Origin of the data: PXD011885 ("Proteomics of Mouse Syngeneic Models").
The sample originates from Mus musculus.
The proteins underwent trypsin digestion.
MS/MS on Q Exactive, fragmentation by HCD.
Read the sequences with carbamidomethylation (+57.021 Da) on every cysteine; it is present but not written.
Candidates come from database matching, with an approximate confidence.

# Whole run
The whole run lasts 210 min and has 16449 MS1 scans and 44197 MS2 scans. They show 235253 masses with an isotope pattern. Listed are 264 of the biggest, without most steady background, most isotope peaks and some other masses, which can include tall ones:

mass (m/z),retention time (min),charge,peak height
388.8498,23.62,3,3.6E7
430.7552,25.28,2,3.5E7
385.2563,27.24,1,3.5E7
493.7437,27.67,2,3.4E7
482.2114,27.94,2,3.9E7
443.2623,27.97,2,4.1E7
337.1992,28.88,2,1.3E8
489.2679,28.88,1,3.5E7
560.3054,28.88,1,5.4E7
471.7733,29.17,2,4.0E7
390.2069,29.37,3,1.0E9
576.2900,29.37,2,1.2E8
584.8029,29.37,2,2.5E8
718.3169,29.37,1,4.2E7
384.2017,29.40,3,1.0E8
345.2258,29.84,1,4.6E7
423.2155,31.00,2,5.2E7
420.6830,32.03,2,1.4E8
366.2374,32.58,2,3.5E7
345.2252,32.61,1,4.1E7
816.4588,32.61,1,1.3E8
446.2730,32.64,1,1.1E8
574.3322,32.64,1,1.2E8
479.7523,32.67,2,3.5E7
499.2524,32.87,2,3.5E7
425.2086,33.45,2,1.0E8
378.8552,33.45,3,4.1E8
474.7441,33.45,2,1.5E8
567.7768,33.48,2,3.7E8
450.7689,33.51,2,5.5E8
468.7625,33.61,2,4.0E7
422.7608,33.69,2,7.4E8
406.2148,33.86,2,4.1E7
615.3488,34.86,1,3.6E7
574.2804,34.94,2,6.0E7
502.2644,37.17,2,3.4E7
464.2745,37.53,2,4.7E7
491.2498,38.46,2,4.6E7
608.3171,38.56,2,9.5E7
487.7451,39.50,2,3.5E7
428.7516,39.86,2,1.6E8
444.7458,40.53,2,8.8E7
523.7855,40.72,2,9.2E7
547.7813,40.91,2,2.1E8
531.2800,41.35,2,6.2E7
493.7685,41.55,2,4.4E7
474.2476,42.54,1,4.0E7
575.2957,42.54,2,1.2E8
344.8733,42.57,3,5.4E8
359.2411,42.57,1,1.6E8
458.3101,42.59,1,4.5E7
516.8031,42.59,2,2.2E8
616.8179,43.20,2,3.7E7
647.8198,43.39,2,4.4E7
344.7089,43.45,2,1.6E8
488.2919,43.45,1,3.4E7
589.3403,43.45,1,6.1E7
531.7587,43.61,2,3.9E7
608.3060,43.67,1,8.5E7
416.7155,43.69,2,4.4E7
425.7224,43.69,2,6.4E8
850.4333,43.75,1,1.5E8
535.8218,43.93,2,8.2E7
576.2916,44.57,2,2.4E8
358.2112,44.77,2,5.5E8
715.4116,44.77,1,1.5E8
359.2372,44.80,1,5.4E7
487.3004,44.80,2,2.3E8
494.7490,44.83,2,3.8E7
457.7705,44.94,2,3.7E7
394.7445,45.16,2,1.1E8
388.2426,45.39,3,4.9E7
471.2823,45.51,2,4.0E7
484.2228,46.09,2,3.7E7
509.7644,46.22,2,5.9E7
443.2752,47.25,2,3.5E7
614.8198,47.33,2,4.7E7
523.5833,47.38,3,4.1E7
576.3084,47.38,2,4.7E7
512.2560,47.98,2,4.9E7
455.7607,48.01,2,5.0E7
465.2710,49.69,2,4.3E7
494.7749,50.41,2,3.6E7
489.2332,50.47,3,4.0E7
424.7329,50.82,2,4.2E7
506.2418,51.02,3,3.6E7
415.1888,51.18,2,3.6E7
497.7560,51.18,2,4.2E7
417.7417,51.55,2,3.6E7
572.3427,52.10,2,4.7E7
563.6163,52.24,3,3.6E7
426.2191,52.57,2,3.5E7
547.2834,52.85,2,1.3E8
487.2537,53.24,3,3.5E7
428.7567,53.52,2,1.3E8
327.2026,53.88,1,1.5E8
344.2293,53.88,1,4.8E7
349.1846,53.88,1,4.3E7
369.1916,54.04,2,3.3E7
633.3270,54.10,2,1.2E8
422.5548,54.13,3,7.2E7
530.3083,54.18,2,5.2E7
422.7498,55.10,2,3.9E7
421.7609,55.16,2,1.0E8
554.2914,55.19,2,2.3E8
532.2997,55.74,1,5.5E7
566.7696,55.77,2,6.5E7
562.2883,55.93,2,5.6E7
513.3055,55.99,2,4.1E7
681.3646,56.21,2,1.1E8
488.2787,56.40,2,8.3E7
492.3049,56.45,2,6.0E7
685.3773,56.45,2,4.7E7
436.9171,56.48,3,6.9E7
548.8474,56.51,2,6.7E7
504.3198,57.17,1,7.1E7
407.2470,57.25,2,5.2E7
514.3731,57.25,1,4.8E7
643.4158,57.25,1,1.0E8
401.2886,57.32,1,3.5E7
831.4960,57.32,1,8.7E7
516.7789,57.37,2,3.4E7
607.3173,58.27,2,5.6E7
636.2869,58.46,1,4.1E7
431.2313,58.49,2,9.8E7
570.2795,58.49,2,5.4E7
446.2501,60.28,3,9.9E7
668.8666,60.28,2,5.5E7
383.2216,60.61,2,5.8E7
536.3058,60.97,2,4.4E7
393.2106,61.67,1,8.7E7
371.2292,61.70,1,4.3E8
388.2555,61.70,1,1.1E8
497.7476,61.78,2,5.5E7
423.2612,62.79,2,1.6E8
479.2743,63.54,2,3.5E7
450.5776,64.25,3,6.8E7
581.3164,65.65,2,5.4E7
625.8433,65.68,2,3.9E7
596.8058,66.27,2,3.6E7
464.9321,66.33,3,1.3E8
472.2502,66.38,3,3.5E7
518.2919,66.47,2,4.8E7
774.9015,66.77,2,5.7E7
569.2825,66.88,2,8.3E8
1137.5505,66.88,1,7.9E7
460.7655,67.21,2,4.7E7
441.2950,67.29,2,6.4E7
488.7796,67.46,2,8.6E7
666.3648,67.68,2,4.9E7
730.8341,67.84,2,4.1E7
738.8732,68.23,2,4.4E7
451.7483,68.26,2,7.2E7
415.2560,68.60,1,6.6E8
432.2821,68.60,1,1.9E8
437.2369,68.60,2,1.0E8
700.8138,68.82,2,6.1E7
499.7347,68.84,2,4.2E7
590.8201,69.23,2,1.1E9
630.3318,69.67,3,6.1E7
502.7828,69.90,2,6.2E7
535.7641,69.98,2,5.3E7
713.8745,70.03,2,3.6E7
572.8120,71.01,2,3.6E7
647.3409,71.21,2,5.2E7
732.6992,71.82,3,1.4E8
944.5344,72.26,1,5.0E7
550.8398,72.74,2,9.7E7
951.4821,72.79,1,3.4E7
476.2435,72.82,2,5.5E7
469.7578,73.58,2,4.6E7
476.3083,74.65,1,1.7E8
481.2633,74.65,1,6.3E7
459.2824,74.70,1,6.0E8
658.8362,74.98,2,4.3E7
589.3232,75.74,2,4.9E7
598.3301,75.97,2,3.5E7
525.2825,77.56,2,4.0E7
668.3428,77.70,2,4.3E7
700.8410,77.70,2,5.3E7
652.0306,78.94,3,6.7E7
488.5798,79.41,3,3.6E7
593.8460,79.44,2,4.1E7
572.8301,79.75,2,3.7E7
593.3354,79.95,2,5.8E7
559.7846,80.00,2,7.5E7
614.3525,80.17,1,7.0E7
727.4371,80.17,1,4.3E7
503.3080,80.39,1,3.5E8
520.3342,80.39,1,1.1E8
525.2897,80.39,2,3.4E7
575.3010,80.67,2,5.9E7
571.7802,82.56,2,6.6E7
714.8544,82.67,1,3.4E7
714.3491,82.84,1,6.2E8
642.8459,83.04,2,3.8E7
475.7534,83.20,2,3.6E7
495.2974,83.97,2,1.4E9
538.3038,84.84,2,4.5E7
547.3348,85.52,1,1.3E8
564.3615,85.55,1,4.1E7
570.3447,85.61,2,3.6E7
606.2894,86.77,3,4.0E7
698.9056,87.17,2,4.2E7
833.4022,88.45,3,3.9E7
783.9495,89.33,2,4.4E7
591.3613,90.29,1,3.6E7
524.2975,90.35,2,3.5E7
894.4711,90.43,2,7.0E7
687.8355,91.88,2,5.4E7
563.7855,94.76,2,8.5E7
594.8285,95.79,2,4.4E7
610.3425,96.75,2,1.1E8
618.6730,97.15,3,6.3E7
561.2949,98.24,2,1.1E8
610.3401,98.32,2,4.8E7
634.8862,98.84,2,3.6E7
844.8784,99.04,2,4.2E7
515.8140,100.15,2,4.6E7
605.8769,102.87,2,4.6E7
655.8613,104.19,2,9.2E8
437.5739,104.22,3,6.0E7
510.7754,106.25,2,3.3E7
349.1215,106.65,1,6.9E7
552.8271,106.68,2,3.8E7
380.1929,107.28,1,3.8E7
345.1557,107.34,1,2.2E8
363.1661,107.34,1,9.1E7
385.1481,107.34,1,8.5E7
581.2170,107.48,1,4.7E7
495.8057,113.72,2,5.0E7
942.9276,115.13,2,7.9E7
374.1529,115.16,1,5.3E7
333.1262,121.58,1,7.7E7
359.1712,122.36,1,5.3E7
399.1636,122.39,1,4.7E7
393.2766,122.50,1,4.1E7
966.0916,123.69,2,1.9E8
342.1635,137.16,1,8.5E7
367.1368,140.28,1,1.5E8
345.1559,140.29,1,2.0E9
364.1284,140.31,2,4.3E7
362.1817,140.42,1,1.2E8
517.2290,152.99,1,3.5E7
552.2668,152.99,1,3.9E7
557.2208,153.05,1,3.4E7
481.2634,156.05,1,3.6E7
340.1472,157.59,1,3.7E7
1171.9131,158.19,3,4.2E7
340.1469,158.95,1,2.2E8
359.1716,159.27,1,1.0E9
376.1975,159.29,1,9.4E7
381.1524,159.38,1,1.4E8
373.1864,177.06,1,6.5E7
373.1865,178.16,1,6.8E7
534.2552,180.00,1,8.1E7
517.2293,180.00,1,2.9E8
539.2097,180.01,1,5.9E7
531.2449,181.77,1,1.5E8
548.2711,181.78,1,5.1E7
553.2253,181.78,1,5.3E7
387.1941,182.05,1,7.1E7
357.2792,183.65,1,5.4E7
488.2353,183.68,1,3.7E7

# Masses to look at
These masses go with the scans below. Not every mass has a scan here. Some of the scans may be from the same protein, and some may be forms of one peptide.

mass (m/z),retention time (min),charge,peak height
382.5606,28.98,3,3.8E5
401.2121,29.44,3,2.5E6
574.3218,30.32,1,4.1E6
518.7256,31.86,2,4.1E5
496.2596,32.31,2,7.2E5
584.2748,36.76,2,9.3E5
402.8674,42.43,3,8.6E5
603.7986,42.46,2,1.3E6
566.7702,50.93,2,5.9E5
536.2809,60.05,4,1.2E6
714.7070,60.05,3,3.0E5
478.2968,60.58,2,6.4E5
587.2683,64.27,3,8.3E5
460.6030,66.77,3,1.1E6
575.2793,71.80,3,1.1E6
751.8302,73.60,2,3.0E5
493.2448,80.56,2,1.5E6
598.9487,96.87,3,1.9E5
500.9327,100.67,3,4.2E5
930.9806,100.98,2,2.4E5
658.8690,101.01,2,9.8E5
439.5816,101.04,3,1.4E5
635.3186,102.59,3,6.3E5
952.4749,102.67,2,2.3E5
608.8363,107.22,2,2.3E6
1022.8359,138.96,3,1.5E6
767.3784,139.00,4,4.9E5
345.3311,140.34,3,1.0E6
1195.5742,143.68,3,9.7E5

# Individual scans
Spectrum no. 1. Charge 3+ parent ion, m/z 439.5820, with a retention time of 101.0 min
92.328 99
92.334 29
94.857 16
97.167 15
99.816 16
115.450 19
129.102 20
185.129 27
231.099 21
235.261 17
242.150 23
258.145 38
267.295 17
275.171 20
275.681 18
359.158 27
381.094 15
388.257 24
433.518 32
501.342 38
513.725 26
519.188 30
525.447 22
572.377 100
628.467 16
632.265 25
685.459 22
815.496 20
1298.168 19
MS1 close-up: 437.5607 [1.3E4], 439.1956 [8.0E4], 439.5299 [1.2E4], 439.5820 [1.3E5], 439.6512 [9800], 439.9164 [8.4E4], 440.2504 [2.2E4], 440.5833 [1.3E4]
What each peak is: 275.171 [y2], 388.257 [y3], 501.342 [y4], 572.377 [y5], 685.459 [y6], 231.099 [b2], 359.158 [b3], 519.188 [b4], 632.265 [b5], 129.102 [y1-H2O], 258.145 [y2-NH3], 185.129 [int(LA)], 242.150 [int(LQ)]
Top hit: TEQCLLALLQK, probability 99%
Source protein: Tyrosine-protein kinase BAZ1B (Baz1b, Q9Z277)

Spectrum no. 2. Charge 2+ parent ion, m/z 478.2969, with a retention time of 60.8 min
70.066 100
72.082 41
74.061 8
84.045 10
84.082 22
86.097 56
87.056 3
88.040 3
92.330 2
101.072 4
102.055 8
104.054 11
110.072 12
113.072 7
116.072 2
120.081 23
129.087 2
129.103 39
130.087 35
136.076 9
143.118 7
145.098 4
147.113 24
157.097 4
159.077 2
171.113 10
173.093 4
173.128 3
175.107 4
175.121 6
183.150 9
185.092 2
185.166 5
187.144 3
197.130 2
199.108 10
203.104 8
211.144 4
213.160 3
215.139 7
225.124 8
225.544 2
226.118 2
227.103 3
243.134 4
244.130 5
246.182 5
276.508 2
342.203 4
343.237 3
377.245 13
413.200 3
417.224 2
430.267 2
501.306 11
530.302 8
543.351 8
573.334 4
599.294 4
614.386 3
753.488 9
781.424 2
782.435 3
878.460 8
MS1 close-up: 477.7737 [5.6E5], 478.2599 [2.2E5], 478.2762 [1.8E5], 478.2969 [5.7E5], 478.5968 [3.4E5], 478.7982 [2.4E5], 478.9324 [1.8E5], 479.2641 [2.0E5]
What each peak is: 147.113 [y1], 246.182 [y2], 343.237 [y3], 430.267 [y4], 543.351 [y5], 753.488 [y7], 377.245 [y7^2+], 203.104 [b2], 129.103 [y1-H2O], 130.087 [y1-NH3], 185.092 [b2-H2O], 74.061 [a1], 175.107 [a2], 171.113 [int(TP-CO)], 183.150 [int(PL-CO)], 197.130 [int(PV)], 199.108 [int(TP)], 211.144 [int(PL)], 70.066 [Imm-P], 72.082 [Imm-V], 84.082 [Imm-K-NH3], 86.097 [Imm-L/I]
Top hit: TTPLLSPVK, probability 99%
Source protein: Ankyrin repeat and LEM domain-containing protein 2 (Ankle2, Q6P1H6)

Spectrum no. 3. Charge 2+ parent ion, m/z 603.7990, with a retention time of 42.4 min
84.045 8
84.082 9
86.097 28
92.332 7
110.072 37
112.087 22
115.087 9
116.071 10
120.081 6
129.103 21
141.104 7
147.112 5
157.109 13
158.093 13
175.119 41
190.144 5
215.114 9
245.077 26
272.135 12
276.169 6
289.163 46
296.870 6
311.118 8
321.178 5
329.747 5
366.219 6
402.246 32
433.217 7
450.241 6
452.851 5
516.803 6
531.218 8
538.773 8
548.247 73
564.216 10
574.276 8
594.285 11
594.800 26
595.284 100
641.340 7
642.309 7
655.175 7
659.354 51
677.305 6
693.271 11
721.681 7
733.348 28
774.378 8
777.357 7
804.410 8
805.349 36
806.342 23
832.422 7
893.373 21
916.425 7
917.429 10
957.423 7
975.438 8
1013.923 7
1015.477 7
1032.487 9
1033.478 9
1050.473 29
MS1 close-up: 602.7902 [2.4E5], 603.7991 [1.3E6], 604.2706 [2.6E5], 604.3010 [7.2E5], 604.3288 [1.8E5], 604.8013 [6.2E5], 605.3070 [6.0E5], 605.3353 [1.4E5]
What each peak is: 175.119 [y1], 289.163 [y3], 402.246 [y4], 659.354 [y6], 774.378 [y7], 1050.473 [y9], 433.217 [b3], 548.247 [b4], 805.349 [b6], 975.438 [b8], 1032.487 [b9], 157.109 [y1-H2O], 158.093 [y1-NH3], 215.114 [y2-NH3], 272.135 [y3-NH3], 641.340 [y6-H2O], 321.178 [y6-H2O^2+], 1033.478 [y9-NH3], 531.218 [b4-NH3], 777.357 [a6], 594.800 [prec-H2O^2+], 595.284 [prec-NH3^2+], 245.077 [int(ED)], 84.045 [Imm-E-H2O], 86.097 [Imm-L/I], 112.087 [Imm-R-NH3], 120.081 [Imm-F]
Top hit: RFEDQELGGR, probability 99%
Source protein: Tyrosine-protein kinase BAZ1B (Baz1b, Q9Z277)

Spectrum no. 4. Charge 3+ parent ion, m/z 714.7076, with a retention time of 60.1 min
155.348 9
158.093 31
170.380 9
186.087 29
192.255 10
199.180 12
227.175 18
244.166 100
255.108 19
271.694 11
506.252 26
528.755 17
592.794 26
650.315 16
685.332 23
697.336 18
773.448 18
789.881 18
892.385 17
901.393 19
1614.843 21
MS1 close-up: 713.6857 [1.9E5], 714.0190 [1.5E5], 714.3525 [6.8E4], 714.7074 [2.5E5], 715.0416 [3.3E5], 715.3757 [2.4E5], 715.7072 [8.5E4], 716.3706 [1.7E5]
What each peak is: 244.166 [y2], 773.448 [y7], 186.087 [b2], 528.755 [b11^2+], 685.332 [b14^2+], 255.108 [b3-H2O], 158.093 [a2]
Top hit: NASVNAHHGPALEAVETTVPK, probability 60% / something else, probability 40%
Source protein: Tyrosine-protein kinase BAZ1B (Baz1b, Q9Z277), if the peptide is right

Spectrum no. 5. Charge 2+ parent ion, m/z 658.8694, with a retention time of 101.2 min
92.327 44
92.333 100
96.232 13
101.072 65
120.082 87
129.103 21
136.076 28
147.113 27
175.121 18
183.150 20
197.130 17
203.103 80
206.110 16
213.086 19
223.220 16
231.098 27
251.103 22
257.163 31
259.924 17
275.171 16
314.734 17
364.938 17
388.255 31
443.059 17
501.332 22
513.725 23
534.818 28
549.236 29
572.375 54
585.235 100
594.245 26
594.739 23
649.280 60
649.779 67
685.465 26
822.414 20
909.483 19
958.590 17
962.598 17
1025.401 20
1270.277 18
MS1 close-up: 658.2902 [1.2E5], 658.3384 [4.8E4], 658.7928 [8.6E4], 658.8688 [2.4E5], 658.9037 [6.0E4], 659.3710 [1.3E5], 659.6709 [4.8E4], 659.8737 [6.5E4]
Same neutral mass as scan 1, at another charge and at about the same time. The peaks in common include that scan's b2, y2, y3, y4, y5 and y6.
What each peak is: 147.113 [y1], 275.171 [y2], 388.255 [y3], 501.332 [y4], 572.375 [y5], 685.465 [y6], 958.590 [y8], 231.098 [b2], 129.103 [y1-H2O], 257.163 [y2-H2O], 213.086 [b2-H2O], 203.103 [a2], 101.072 [Imm-Q]
Top hit: TEQCLLALLQK, probability 99%
Source protein: Tyrosine-protein kinase BAZ1B (Baz1b, Q9Z277)

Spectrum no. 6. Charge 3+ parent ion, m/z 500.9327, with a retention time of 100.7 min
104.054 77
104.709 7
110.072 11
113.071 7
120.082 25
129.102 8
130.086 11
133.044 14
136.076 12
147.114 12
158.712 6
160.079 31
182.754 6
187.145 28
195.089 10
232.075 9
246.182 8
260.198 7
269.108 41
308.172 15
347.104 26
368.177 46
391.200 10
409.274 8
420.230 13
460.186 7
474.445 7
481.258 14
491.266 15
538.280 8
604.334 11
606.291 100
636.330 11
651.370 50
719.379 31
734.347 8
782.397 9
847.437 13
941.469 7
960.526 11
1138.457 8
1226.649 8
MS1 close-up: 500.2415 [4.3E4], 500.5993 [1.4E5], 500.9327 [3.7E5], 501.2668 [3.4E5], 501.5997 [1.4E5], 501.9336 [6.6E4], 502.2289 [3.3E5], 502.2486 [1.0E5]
What each peak is: 147.114 [y1], 260.198 [y2], 420.230 [y3], 491.266 [y4], 606.291 [y5], 719.379 [y6], 269.108 [b2], 368.177 [b3], 481.258 [b4], 651.370 [b6], 129.102 [y1-H2O], 130.086 [y1-NH3], 232.075 [int(AC)], 347.104 [int(DAC)], 460.186 [int(LDAC)], 104.054 [Imm-M], 110.072 [Imm-H], 133.044 [Imm-C(cam)]
Top hit: MHVLLGMLDACIK, probability 99%
Source protein: Tyrosine-protein kinase BAZ1B (Baz1b, Q9Z277)

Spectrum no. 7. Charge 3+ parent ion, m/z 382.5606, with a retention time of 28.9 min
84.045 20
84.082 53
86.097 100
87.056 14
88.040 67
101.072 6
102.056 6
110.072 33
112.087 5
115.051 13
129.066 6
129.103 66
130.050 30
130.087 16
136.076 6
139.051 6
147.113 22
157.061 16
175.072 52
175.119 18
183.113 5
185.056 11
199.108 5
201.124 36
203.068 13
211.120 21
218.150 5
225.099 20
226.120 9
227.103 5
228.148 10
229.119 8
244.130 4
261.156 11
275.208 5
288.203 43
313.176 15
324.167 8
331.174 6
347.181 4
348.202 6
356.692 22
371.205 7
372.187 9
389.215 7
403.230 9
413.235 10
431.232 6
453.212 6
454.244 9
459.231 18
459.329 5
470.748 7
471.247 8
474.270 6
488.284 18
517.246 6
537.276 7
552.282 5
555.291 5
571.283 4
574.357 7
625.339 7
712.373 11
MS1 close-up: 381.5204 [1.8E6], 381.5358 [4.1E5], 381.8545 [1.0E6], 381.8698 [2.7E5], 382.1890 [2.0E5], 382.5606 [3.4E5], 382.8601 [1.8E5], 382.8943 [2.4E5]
What each peak is: 147.113 [y1], 275.208 [y2], 459.329 [y4], 574.357 [y5], 331.174 [b3], 459.231 [b4], 129.103 [y1-H2O], 130.087 [y1-NH3], 555.291 [b5-NH3], 84.045 [Imm-Q-NH3], 84.082 [Imm-K-NH3], 86.097 [Imm-L/I], 88.040 [Imm-D], 101.072 [Imm-Q], 112.087 [Imm-R-NH3]
Top hit: RSSQLDALKK, probability 99%
Source protein: Endoplasmic reticulum metallopeptidase 1 (Ermp1, Q3UVK0)
Probable co-eluting peptide: DSDLSHVQNK [z=3] - 203.068 [b2], 261.156 [y2], 389.215 [y3], 488.284 [y4], 625.339 [y5], 712.373 [y6]

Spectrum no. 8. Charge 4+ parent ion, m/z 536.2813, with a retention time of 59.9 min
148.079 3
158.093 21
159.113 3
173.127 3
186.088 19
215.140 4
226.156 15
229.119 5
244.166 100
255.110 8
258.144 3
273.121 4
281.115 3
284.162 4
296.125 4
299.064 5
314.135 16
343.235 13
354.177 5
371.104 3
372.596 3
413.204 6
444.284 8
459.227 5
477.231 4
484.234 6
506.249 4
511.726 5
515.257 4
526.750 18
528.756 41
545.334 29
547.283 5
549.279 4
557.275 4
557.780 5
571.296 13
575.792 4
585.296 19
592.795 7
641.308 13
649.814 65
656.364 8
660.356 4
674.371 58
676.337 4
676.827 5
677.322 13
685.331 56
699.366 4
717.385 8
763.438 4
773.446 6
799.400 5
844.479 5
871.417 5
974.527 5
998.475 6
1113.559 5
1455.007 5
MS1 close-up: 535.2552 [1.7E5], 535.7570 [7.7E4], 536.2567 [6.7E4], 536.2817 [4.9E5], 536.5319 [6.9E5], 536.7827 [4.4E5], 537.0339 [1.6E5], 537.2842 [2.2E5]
What each peak is: 244.166 [y2], 343.235 [y3], 444.284 [y4], 545.334 [y5], 674.371 [y6], 773.446 [y7], 844.479 [y8], 656.364 [y13^2+], 186.088 [b2], 273.121 [b3], 557.275 [b6], 528.756 [b11^2+], 585.296 [b12^2+], 649.814 [b13^2+], 685.331 [b14^2+], 799.400 [b16^2+], 226.156 [y2-H2O], 255.110 [b3-H2O], 354.177 [b4-H2O], 484.234 [b10-H2O^2+], 641.308 [b13-NH3^2+], 676.337 [b14-H2O^2+], 676.827 [b14-NH3^2+], 158.093 [a2], 229.119 [int(VE)], 258.144 [int(ASV)]
Top hit: NASVNAHHGPALEAVETTVPK, probability 99%
Source protein: Tyrosine-protein kinase BAZ1B (Baz1b, Q9Z277)

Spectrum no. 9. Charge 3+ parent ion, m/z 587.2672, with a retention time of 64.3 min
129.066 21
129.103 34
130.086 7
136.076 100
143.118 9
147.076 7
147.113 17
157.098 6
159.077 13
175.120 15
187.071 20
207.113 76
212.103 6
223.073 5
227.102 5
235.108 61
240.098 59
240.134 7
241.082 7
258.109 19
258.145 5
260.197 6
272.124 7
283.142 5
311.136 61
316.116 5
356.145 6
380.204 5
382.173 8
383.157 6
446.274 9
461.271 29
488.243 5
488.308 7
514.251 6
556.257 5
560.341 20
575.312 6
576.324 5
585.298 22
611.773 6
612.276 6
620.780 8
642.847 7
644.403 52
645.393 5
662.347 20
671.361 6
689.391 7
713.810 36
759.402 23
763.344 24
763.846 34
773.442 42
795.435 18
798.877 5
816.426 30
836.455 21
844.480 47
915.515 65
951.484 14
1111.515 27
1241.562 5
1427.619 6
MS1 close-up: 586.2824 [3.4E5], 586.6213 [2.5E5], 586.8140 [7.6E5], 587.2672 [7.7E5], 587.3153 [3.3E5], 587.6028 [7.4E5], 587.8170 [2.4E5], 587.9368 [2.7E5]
What each peak is: 147.113 [y1], 461.271 [y4], 560.341 [y5], 689.391 [y6], 836.455 [y7], 951.484 [y8], 1111.515 [y9], 556.257 [y9^2+], 620.780 [y10^2+], 713.810 [y12^2+], 763.344 [y13^2+], 798.877 [y14^2+], 235.108 [b2], 129.103 [y1-H2O], 130.086 [y1-NH3], 258.145 [y2-H2O], 671.361 [y6-H2O], 611.773 [y10-H2O^2+], 612.276 [y10-NH3^2+], 207.113 [a2], 316.116 [int(GEE)], 136.076 [Imm-Y], 763.846 [y13^2+ 13C]
Top hit: YAVGEECDFEVGKEK, probability 99%
Source protein: Tyrosine-protein kinase BAZ1B (Baz1b, Q9Z277)
Probable co-eluting peptide: EQAAEGVDLIK [z=2] - 258.109 [b2], 260.197 [y2], 488.308 [y4], 644.403 [y6], 773.442 [y7], 844.480 [y8], 915.515 [y9]

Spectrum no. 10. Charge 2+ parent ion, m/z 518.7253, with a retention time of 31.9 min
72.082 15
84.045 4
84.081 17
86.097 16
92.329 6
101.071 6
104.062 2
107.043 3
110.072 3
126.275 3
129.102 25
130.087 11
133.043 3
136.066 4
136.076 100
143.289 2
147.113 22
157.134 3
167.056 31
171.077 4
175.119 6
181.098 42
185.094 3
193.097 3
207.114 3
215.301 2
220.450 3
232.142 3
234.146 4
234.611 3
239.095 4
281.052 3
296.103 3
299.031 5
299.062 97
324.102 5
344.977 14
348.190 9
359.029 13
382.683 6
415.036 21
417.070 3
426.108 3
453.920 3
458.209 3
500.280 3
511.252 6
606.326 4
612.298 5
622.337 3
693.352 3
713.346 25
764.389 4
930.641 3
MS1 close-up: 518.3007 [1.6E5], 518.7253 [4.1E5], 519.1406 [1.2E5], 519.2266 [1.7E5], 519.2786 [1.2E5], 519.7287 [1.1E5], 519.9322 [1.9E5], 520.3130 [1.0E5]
What each peak is: 147.113 [y1], 234.146 [y2], 348.190 [y3], 511.252 [y4], 612.298 [y5], 713.346 [y6], 324.102 [b2], 129.102 [y1-H2O], 130.087 [y1-NH3], 296.103 [a2], 84.081 [Imm-K-NH3], 133.043 [Imm-C(cam)], 136.076 [Imm-Y]
Top hit: YCTTYNSK, probability 99%
Source protein: Calcium-transporting ATPase type 2C member 1 (Atp2c1, Q80XR2)

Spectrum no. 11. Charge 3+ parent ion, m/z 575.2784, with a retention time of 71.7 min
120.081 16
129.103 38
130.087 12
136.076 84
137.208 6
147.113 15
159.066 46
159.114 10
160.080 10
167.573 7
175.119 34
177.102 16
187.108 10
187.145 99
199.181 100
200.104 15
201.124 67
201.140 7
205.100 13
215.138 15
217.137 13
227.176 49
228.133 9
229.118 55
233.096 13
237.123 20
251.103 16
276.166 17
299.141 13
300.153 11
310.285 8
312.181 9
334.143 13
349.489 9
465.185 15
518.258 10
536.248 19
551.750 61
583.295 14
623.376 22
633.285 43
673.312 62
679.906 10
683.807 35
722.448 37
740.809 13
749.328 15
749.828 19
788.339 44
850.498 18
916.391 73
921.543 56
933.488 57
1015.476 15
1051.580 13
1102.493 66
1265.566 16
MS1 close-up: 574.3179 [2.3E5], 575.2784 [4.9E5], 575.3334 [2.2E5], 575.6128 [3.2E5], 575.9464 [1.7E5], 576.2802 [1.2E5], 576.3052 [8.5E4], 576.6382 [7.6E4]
What each peak is: 175.119 [y1], 276.166 [y2], 536.248 [y4], 673.312 [y5], 788.339 [y6], 916.391 [y7], 1015.476 [y8], 1102.493 [y9], 551.750 [y9^2+], 1265.566 [y10], 633.285 [y10^2+], 683.807 [y11^2+], 749.328 [y12^2+], 227.176 [b2], 740.809 [y12-NH3^2+], 199.181 [a2], 159.114 [int(SV-CO)], 187.108 [int(SV)], 205.100 [int(MT-CO)], 228.133 [int(VQ)], 233.096 [int(MT)], 251.103 [int(YS)], 136.076 [Imm-Y], 749.828 [y12^2+ 13C]
Top hit: ILMTYSVQDHMETR, probability 99%
Source protein: Tyrosine-protein kinase BAZ1B (Baz1b, Q9Z277)

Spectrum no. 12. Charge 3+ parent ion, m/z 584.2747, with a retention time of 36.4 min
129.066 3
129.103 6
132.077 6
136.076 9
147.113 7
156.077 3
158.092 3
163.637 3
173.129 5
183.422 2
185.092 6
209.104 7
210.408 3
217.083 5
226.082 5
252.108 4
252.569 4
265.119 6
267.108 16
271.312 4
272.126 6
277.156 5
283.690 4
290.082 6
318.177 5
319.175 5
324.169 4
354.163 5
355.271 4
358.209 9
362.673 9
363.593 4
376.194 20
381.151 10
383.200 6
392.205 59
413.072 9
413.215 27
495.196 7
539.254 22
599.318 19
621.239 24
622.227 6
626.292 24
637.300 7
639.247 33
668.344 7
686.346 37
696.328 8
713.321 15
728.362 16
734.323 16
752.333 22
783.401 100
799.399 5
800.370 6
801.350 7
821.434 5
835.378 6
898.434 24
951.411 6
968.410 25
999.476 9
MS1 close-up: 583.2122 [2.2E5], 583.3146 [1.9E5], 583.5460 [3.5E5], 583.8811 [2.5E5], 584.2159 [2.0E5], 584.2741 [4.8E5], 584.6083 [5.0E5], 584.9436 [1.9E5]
What each peak is: 147.113 [y1], 413.215 [y3], 599.318 [y5], 686.346 [y6], 783.401 [y7], 392.205 [y7^2+], 898.434 [y8], 999.476 [y9], 381.151 [b3], 495.196 [b4], 639.247 [b6], 752.333 [b7], 968.410 [b9], 129.103 [y1-H2O], 668.344 [y6-H2O], 383.200 [y7-H2O^2+], 226.082 [b2-H2O], 621.239 [b6-H2O], 622.227 [b6-NH3], 734.323 [b7-H2O], 835.378 [b8-H2O], 185.092 [int(PS)], 217.083 [int(TD)], 252.108 [int(HN)], 267.108 [int(HE)], 272.126 [int(PSS)], 324.169 [int(SVH)]
Top hit: DQHNGSLTDPSSVHEK, probability 99%
Source protein: Vacuole membrane protein 1 (Vmp1, Q99KU0)

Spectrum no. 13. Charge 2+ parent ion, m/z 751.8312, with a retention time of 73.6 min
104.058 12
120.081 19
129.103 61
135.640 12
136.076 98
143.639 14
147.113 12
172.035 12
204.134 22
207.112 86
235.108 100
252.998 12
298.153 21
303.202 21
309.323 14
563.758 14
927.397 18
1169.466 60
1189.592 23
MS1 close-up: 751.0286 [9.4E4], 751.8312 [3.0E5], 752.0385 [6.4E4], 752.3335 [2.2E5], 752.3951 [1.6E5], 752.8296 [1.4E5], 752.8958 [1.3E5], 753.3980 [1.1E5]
Against scan 9, the neutral mass is about 257.13 Da lighter. Recurring here: scan 9's b2 and y1. Moved by the same mass: that scan's y4 to 204.134 (y2 here), y5 to 303.202 (y3 here).
What each peak is: 147.113 [y1], 204.134 [y2], 303.202 [y3], 1169.466 [y10], 235.108 [b2], 129.103 [y1-H2O], 207.112 [a2], 120.081 [Imm-F], 136.076 [Imm-Y]
Top hit: YAVGEECDFEVGK, probability 90%
Source protein: Tyrosine-protein kinase BAZ1B (Baz1b, Q9Z277)

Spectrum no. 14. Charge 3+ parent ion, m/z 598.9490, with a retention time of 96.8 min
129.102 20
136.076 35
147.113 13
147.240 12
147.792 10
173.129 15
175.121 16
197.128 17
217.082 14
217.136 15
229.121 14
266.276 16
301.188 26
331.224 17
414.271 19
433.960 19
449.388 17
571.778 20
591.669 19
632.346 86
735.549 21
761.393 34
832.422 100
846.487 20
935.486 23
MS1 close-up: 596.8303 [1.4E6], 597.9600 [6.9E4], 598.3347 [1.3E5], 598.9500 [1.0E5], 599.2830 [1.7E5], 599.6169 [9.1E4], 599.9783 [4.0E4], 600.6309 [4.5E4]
What each peak is: 147.113 [y1], 301.188 [y3], 414.271 [y4], 632.346 [y6], 761.393 [y7], 832.422 [y8], 129.102 [y1-H2O], 217.082 [int(SE)], 229.121 [int(EV)]
Top hit: TNTEVSEAMAEMSLGPK, probability 90%
Source protein: Ankyrin repeat and LEM domain-containing protein 2 (Ankle2, Q6P1H6)

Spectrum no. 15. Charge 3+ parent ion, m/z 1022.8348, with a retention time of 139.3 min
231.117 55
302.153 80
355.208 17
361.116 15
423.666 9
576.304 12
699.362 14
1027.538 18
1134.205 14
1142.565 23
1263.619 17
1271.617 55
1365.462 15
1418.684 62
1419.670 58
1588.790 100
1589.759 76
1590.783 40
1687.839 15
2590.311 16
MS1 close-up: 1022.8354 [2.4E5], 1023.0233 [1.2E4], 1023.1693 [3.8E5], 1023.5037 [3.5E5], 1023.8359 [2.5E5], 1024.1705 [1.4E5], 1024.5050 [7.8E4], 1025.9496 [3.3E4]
What each peak is: 355.208 [y3], 699.362 [y6], 1027.538 [y9], 1142.565 [y10], 1271.617 [y11], 1418.684 [y12], 1588.790 [y14], 1687.839 [y15], 231.117 [b2], 302.153 [b3], 361.116 [int(EAC)]
Top hit: VMALQEACEAYLVGLFEDTNLCAIHAK, probability 90%
Source protein: Histone H3.1 (H3c1, P68433)

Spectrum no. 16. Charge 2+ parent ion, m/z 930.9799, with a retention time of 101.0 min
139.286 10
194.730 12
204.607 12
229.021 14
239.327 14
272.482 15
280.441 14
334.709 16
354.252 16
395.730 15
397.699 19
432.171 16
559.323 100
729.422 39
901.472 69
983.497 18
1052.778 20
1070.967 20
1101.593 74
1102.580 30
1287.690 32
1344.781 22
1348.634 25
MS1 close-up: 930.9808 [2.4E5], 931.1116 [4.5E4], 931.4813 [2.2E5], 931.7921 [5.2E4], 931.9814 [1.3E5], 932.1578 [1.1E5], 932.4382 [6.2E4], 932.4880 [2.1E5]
What each peak is: 559.323 [y5], 729.422 [y7], 901.472 [y9], 1101.593 [y11], 1287.690 [y12]
Top hit: GSTLSQWSLGN[Deamidated]GIPVTSR, probability 90%
Source protein: Endoplasmic reticulum metallopeptidase 1 (Ermp1, Q3UVK0)

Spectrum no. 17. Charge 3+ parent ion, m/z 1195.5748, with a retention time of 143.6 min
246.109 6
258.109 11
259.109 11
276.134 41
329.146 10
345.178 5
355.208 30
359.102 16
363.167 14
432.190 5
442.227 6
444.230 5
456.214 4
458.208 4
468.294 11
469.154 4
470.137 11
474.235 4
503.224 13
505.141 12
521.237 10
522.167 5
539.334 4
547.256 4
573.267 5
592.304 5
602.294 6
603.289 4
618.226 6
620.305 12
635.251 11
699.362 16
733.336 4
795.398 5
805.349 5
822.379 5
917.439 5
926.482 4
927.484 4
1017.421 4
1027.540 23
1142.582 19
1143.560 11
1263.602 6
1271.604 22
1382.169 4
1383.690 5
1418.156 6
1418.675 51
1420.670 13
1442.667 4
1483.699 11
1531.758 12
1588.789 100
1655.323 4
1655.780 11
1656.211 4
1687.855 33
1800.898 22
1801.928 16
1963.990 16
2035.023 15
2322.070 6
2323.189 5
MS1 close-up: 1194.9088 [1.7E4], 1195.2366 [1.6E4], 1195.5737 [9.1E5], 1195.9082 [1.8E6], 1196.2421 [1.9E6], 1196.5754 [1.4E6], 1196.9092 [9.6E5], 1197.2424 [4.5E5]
What each peak is: no assignments
Top hit: no peptide assigned

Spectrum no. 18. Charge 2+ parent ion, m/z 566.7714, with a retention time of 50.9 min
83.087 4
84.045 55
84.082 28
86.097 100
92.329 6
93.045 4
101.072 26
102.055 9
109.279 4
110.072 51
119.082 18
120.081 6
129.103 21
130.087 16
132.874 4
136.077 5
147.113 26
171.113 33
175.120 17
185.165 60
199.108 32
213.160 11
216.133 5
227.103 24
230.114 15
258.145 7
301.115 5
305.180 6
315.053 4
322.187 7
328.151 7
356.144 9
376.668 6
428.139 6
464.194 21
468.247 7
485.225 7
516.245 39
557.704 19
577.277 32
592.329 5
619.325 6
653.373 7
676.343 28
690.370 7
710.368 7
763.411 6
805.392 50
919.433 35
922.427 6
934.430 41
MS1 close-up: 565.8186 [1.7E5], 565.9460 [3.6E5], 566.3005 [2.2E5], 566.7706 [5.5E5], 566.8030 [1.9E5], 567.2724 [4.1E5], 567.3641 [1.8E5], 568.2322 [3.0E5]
What each peak is: 175.120 [y1], 464.194 [y3], 577.277 [y4], 676.343 [y5], 805.392 [y6], 934.430 [y7], 516.245 [y8^2+], 199.108 [b2], 328.151 [b3], 171.113 [a2], 185.165 [int(VI-CO)], 213.160 [int(VI)], 227.103 [int(PE)], 356.144 [int(PEE)], 84.045 [Imm-E-H2O], 86.097 [Imm-L/I], 102.055 [Imm-E]
Top hit: TPEEVICER, probability 99%
Source protein: Ankyrin repeat and LEM domain-containing protein 2 (Ankle2, Q6P1H6)

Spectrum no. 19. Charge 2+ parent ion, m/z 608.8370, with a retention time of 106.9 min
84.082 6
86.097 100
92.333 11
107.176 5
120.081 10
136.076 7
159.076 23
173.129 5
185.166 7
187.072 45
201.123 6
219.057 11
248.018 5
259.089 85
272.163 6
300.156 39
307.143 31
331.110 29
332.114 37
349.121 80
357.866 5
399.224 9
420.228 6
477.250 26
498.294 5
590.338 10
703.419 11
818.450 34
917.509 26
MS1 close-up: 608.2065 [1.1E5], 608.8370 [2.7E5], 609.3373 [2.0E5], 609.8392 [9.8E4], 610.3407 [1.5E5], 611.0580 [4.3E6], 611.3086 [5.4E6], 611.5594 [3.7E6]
What each peak is: 307.143 [y2], 420.228 [y3], 477.250 [y4], 590.338 [y5], 703.419 [y6], 818.450 [y7], 917.509 [y8], 187.072 [b2], 300.156 [b3], 399.224 [b4], 159.076 [a2], 272.163 [a3], 84.082 [Imm-K-NH3], 86.097 [Imm-L/I]
Top hit: DALVDIIGICK, probability 99%
Source protein: Replication protein A 70 kDa DNA-binding subunit (Rpa1, Q8VEE4)

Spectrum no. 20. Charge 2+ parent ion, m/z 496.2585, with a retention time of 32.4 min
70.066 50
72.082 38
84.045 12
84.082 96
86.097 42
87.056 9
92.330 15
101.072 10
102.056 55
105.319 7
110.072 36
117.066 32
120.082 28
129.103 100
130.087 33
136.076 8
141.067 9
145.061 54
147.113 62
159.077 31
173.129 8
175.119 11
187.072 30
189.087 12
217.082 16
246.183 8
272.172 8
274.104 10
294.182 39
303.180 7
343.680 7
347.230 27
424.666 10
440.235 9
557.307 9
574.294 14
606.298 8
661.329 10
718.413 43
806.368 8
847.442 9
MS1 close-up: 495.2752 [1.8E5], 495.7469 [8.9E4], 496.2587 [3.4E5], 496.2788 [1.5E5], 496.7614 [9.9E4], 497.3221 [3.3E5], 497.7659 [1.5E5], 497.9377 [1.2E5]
What each peak is: 147.113 [y1], 246.183 [y2], 347.230 [y3], 718.413 [y7], 145.061 [b2], 274.104 [b3], 129.103 [y1-H2O], 130.087 [y1-NH3], 117.066 [a2], 72.082 [Imm-V], 84.045 [Imm-E-H2O], 84.082 [Imm-K-NH3], 86.097 [Imm-L/I], 87.056 [Imm-N], 102.056 [Imm-E]
Top hit: SGEGNSITVK, probability 99%
Source protein: Multidrug resistance-associated protein 1 (Abcc1, O35379)

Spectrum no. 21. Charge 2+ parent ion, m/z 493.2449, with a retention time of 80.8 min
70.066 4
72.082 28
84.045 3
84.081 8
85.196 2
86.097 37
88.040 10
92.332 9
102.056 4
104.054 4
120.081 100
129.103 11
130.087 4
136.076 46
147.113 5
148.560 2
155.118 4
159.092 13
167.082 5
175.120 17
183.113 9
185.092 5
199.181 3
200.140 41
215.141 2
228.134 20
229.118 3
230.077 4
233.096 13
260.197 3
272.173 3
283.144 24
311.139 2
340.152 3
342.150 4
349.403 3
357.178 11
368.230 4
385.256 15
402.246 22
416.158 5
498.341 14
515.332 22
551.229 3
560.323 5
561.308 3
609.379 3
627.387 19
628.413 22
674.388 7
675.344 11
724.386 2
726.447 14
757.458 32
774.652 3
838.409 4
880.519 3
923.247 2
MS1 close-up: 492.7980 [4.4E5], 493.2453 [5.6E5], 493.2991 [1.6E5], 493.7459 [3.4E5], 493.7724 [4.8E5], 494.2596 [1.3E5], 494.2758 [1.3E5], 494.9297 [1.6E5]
What each peak is: 147.113 [y1], 260.197 [y2], 560.323 [y4], 675.344 [y5], 838.409 [y6], 311.139 [b2], 129.103 [y1-H2O], 130.087 [y1-NH3], 283.144 [a2], 416.158 [int(DNW)], 84.081 [Imm-K-NH3], 86.097 [Imm-L/I], 88.040 [Imm-D], 120.081 [Imm-F], 136.076 [Imm-Y], 159.092 [Imm-W]
Top hit: FYDNWIK, probability 98%
Source protein: Very long chain fatty acid elongase 7 (Elovl7, Q9D2Y9)

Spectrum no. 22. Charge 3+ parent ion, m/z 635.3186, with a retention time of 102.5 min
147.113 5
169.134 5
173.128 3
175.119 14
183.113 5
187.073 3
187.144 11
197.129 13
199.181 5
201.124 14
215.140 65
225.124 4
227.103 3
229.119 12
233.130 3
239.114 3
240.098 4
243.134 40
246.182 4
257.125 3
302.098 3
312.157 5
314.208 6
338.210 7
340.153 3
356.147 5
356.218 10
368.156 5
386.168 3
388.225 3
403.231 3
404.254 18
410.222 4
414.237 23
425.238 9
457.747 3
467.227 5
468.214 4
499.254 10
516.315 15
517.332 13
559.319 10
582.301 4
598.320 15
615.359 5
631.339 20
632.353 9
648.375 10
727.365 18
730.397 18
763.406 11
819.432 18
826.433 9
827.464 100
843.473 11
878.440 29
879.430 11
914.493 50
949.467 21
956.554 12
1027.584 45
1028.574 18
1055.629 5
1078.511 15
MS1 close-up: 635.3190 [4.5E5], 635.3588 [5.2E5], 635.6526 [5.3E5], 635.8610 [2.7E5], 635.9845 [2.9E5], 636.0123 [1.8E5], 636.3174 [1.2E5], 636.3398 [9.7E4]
What each peak is: 147.113 [y1], 246.182 [y2], 404.254 [y4], 517.332 [y5], 648.375 [y6], 763.406 [y7], 878.440 [y8], 949.467 [y9], 1078.511 [y10], 243.134 [b2], 499.254 [b4], 598.320 [b5], 727.365 [b6], 826.433 [b7], 225.124 [b2-H2O], 215.140 [a2], 302.098 [int(ADD)], 368.156 [int(EQQ-H2O)], 386.168 [int(EQQ)]
Top hit: IEQQVEVEADDMISAVK, probability 99%
Source protein: Tyrosine-protein kinase BAZ1B (Baz1b, Q9Z277)

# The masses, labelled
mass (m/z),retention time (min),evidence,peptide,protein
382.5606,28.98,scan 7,RSSQLDALKK,Ermp1
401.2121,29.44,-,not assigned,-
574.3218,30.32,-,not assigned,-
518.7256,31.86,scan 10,YCTTYNSK,Atp2c1
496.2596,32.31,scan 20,SGEGNSITVK,Abcc1
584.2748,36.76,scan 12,DQHNGSLTDPSSVHEK,Vmp1
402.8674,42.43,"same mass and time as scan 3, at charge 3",RFEDQELGGR,Baz1b
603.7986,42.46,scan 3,RFEDQELGGR,Baz1b
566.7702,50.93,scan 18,TPEEVICER,Ankle2
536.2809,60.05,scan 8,NASVNAHHGPALEAVETTVPK,Baz1b
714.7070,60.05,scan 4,NASVNAHHGPALEAVETTVPK (uncertain),"Baz1b, if the peptide is right"
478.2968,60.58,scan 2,TTPLLSPVK,Ankle2
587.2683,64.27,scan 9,YAVGEECDFEVGKEK,Baz1b
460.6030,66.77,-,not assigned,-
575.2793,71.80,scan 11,ILMTYSVQDHMETR,Baz1b
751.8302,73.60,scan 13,YAVGEECDFEVGK,Baz1b
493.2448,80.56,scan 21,FYDNWIK,Elovl7
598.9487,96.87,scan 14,TNTEVSEAMAEMSLGPK,Ankle2
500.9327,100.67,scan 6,MHVLLGMLDACIK,Baz1b
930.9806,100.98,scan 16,GSTLSQWSLGN[Deamidated]GIPVTSR,Ermp1
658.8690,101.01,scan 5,TEQCLLALLQK,Baz1b
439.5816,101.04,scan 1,TEQCLLALLQK,Baz1b
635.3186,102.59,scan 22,IEQQVEVEADDMISAVK,Baz1b
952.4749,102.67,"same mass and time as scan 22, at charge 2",IEQQVEVEADDMISAVK,Baz1b
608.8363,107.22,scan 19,DALVDIIGICK,Rpa1
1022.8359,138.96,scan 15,VMALQEACEAYLVGLFEDTNLCAIHAK,H3c1
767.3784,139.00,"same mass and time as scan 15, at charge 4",VMALQEACEAYLVGLFEDTNLCAIHAK,H3c1
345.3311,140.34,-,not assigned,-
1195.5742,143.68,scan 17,not assigned,-

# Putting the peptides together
- Scans 1, 3, 5, 6, 8, 9, 11, 13 and 22: 8 peptides of Tyrosine-protein kinase BAZ1B (Baz1b, Q9Z277). These scans cover residues 114-128, 580-589, 757-770, 828-844, 965-985, 1165-1177 and 1428-1438 of its 1479 residues. Scan 4 may belong here too.
- Scans 2, 14 and 18: 3 peptides of Ankyrin repeat and LEM domain-containing protein 2 (Ankle2, Q6P1H6). These scans cover residues 270-278, 456-464 and 803-819 of its 964 residues.
- Scans 7 and 16: 2 peptides of Endoplasmic reticulum metallopeptidase 1 (Ermp1, Q3UVK0). These scans cover residues 803-820 and 869-878 of its 898 residues.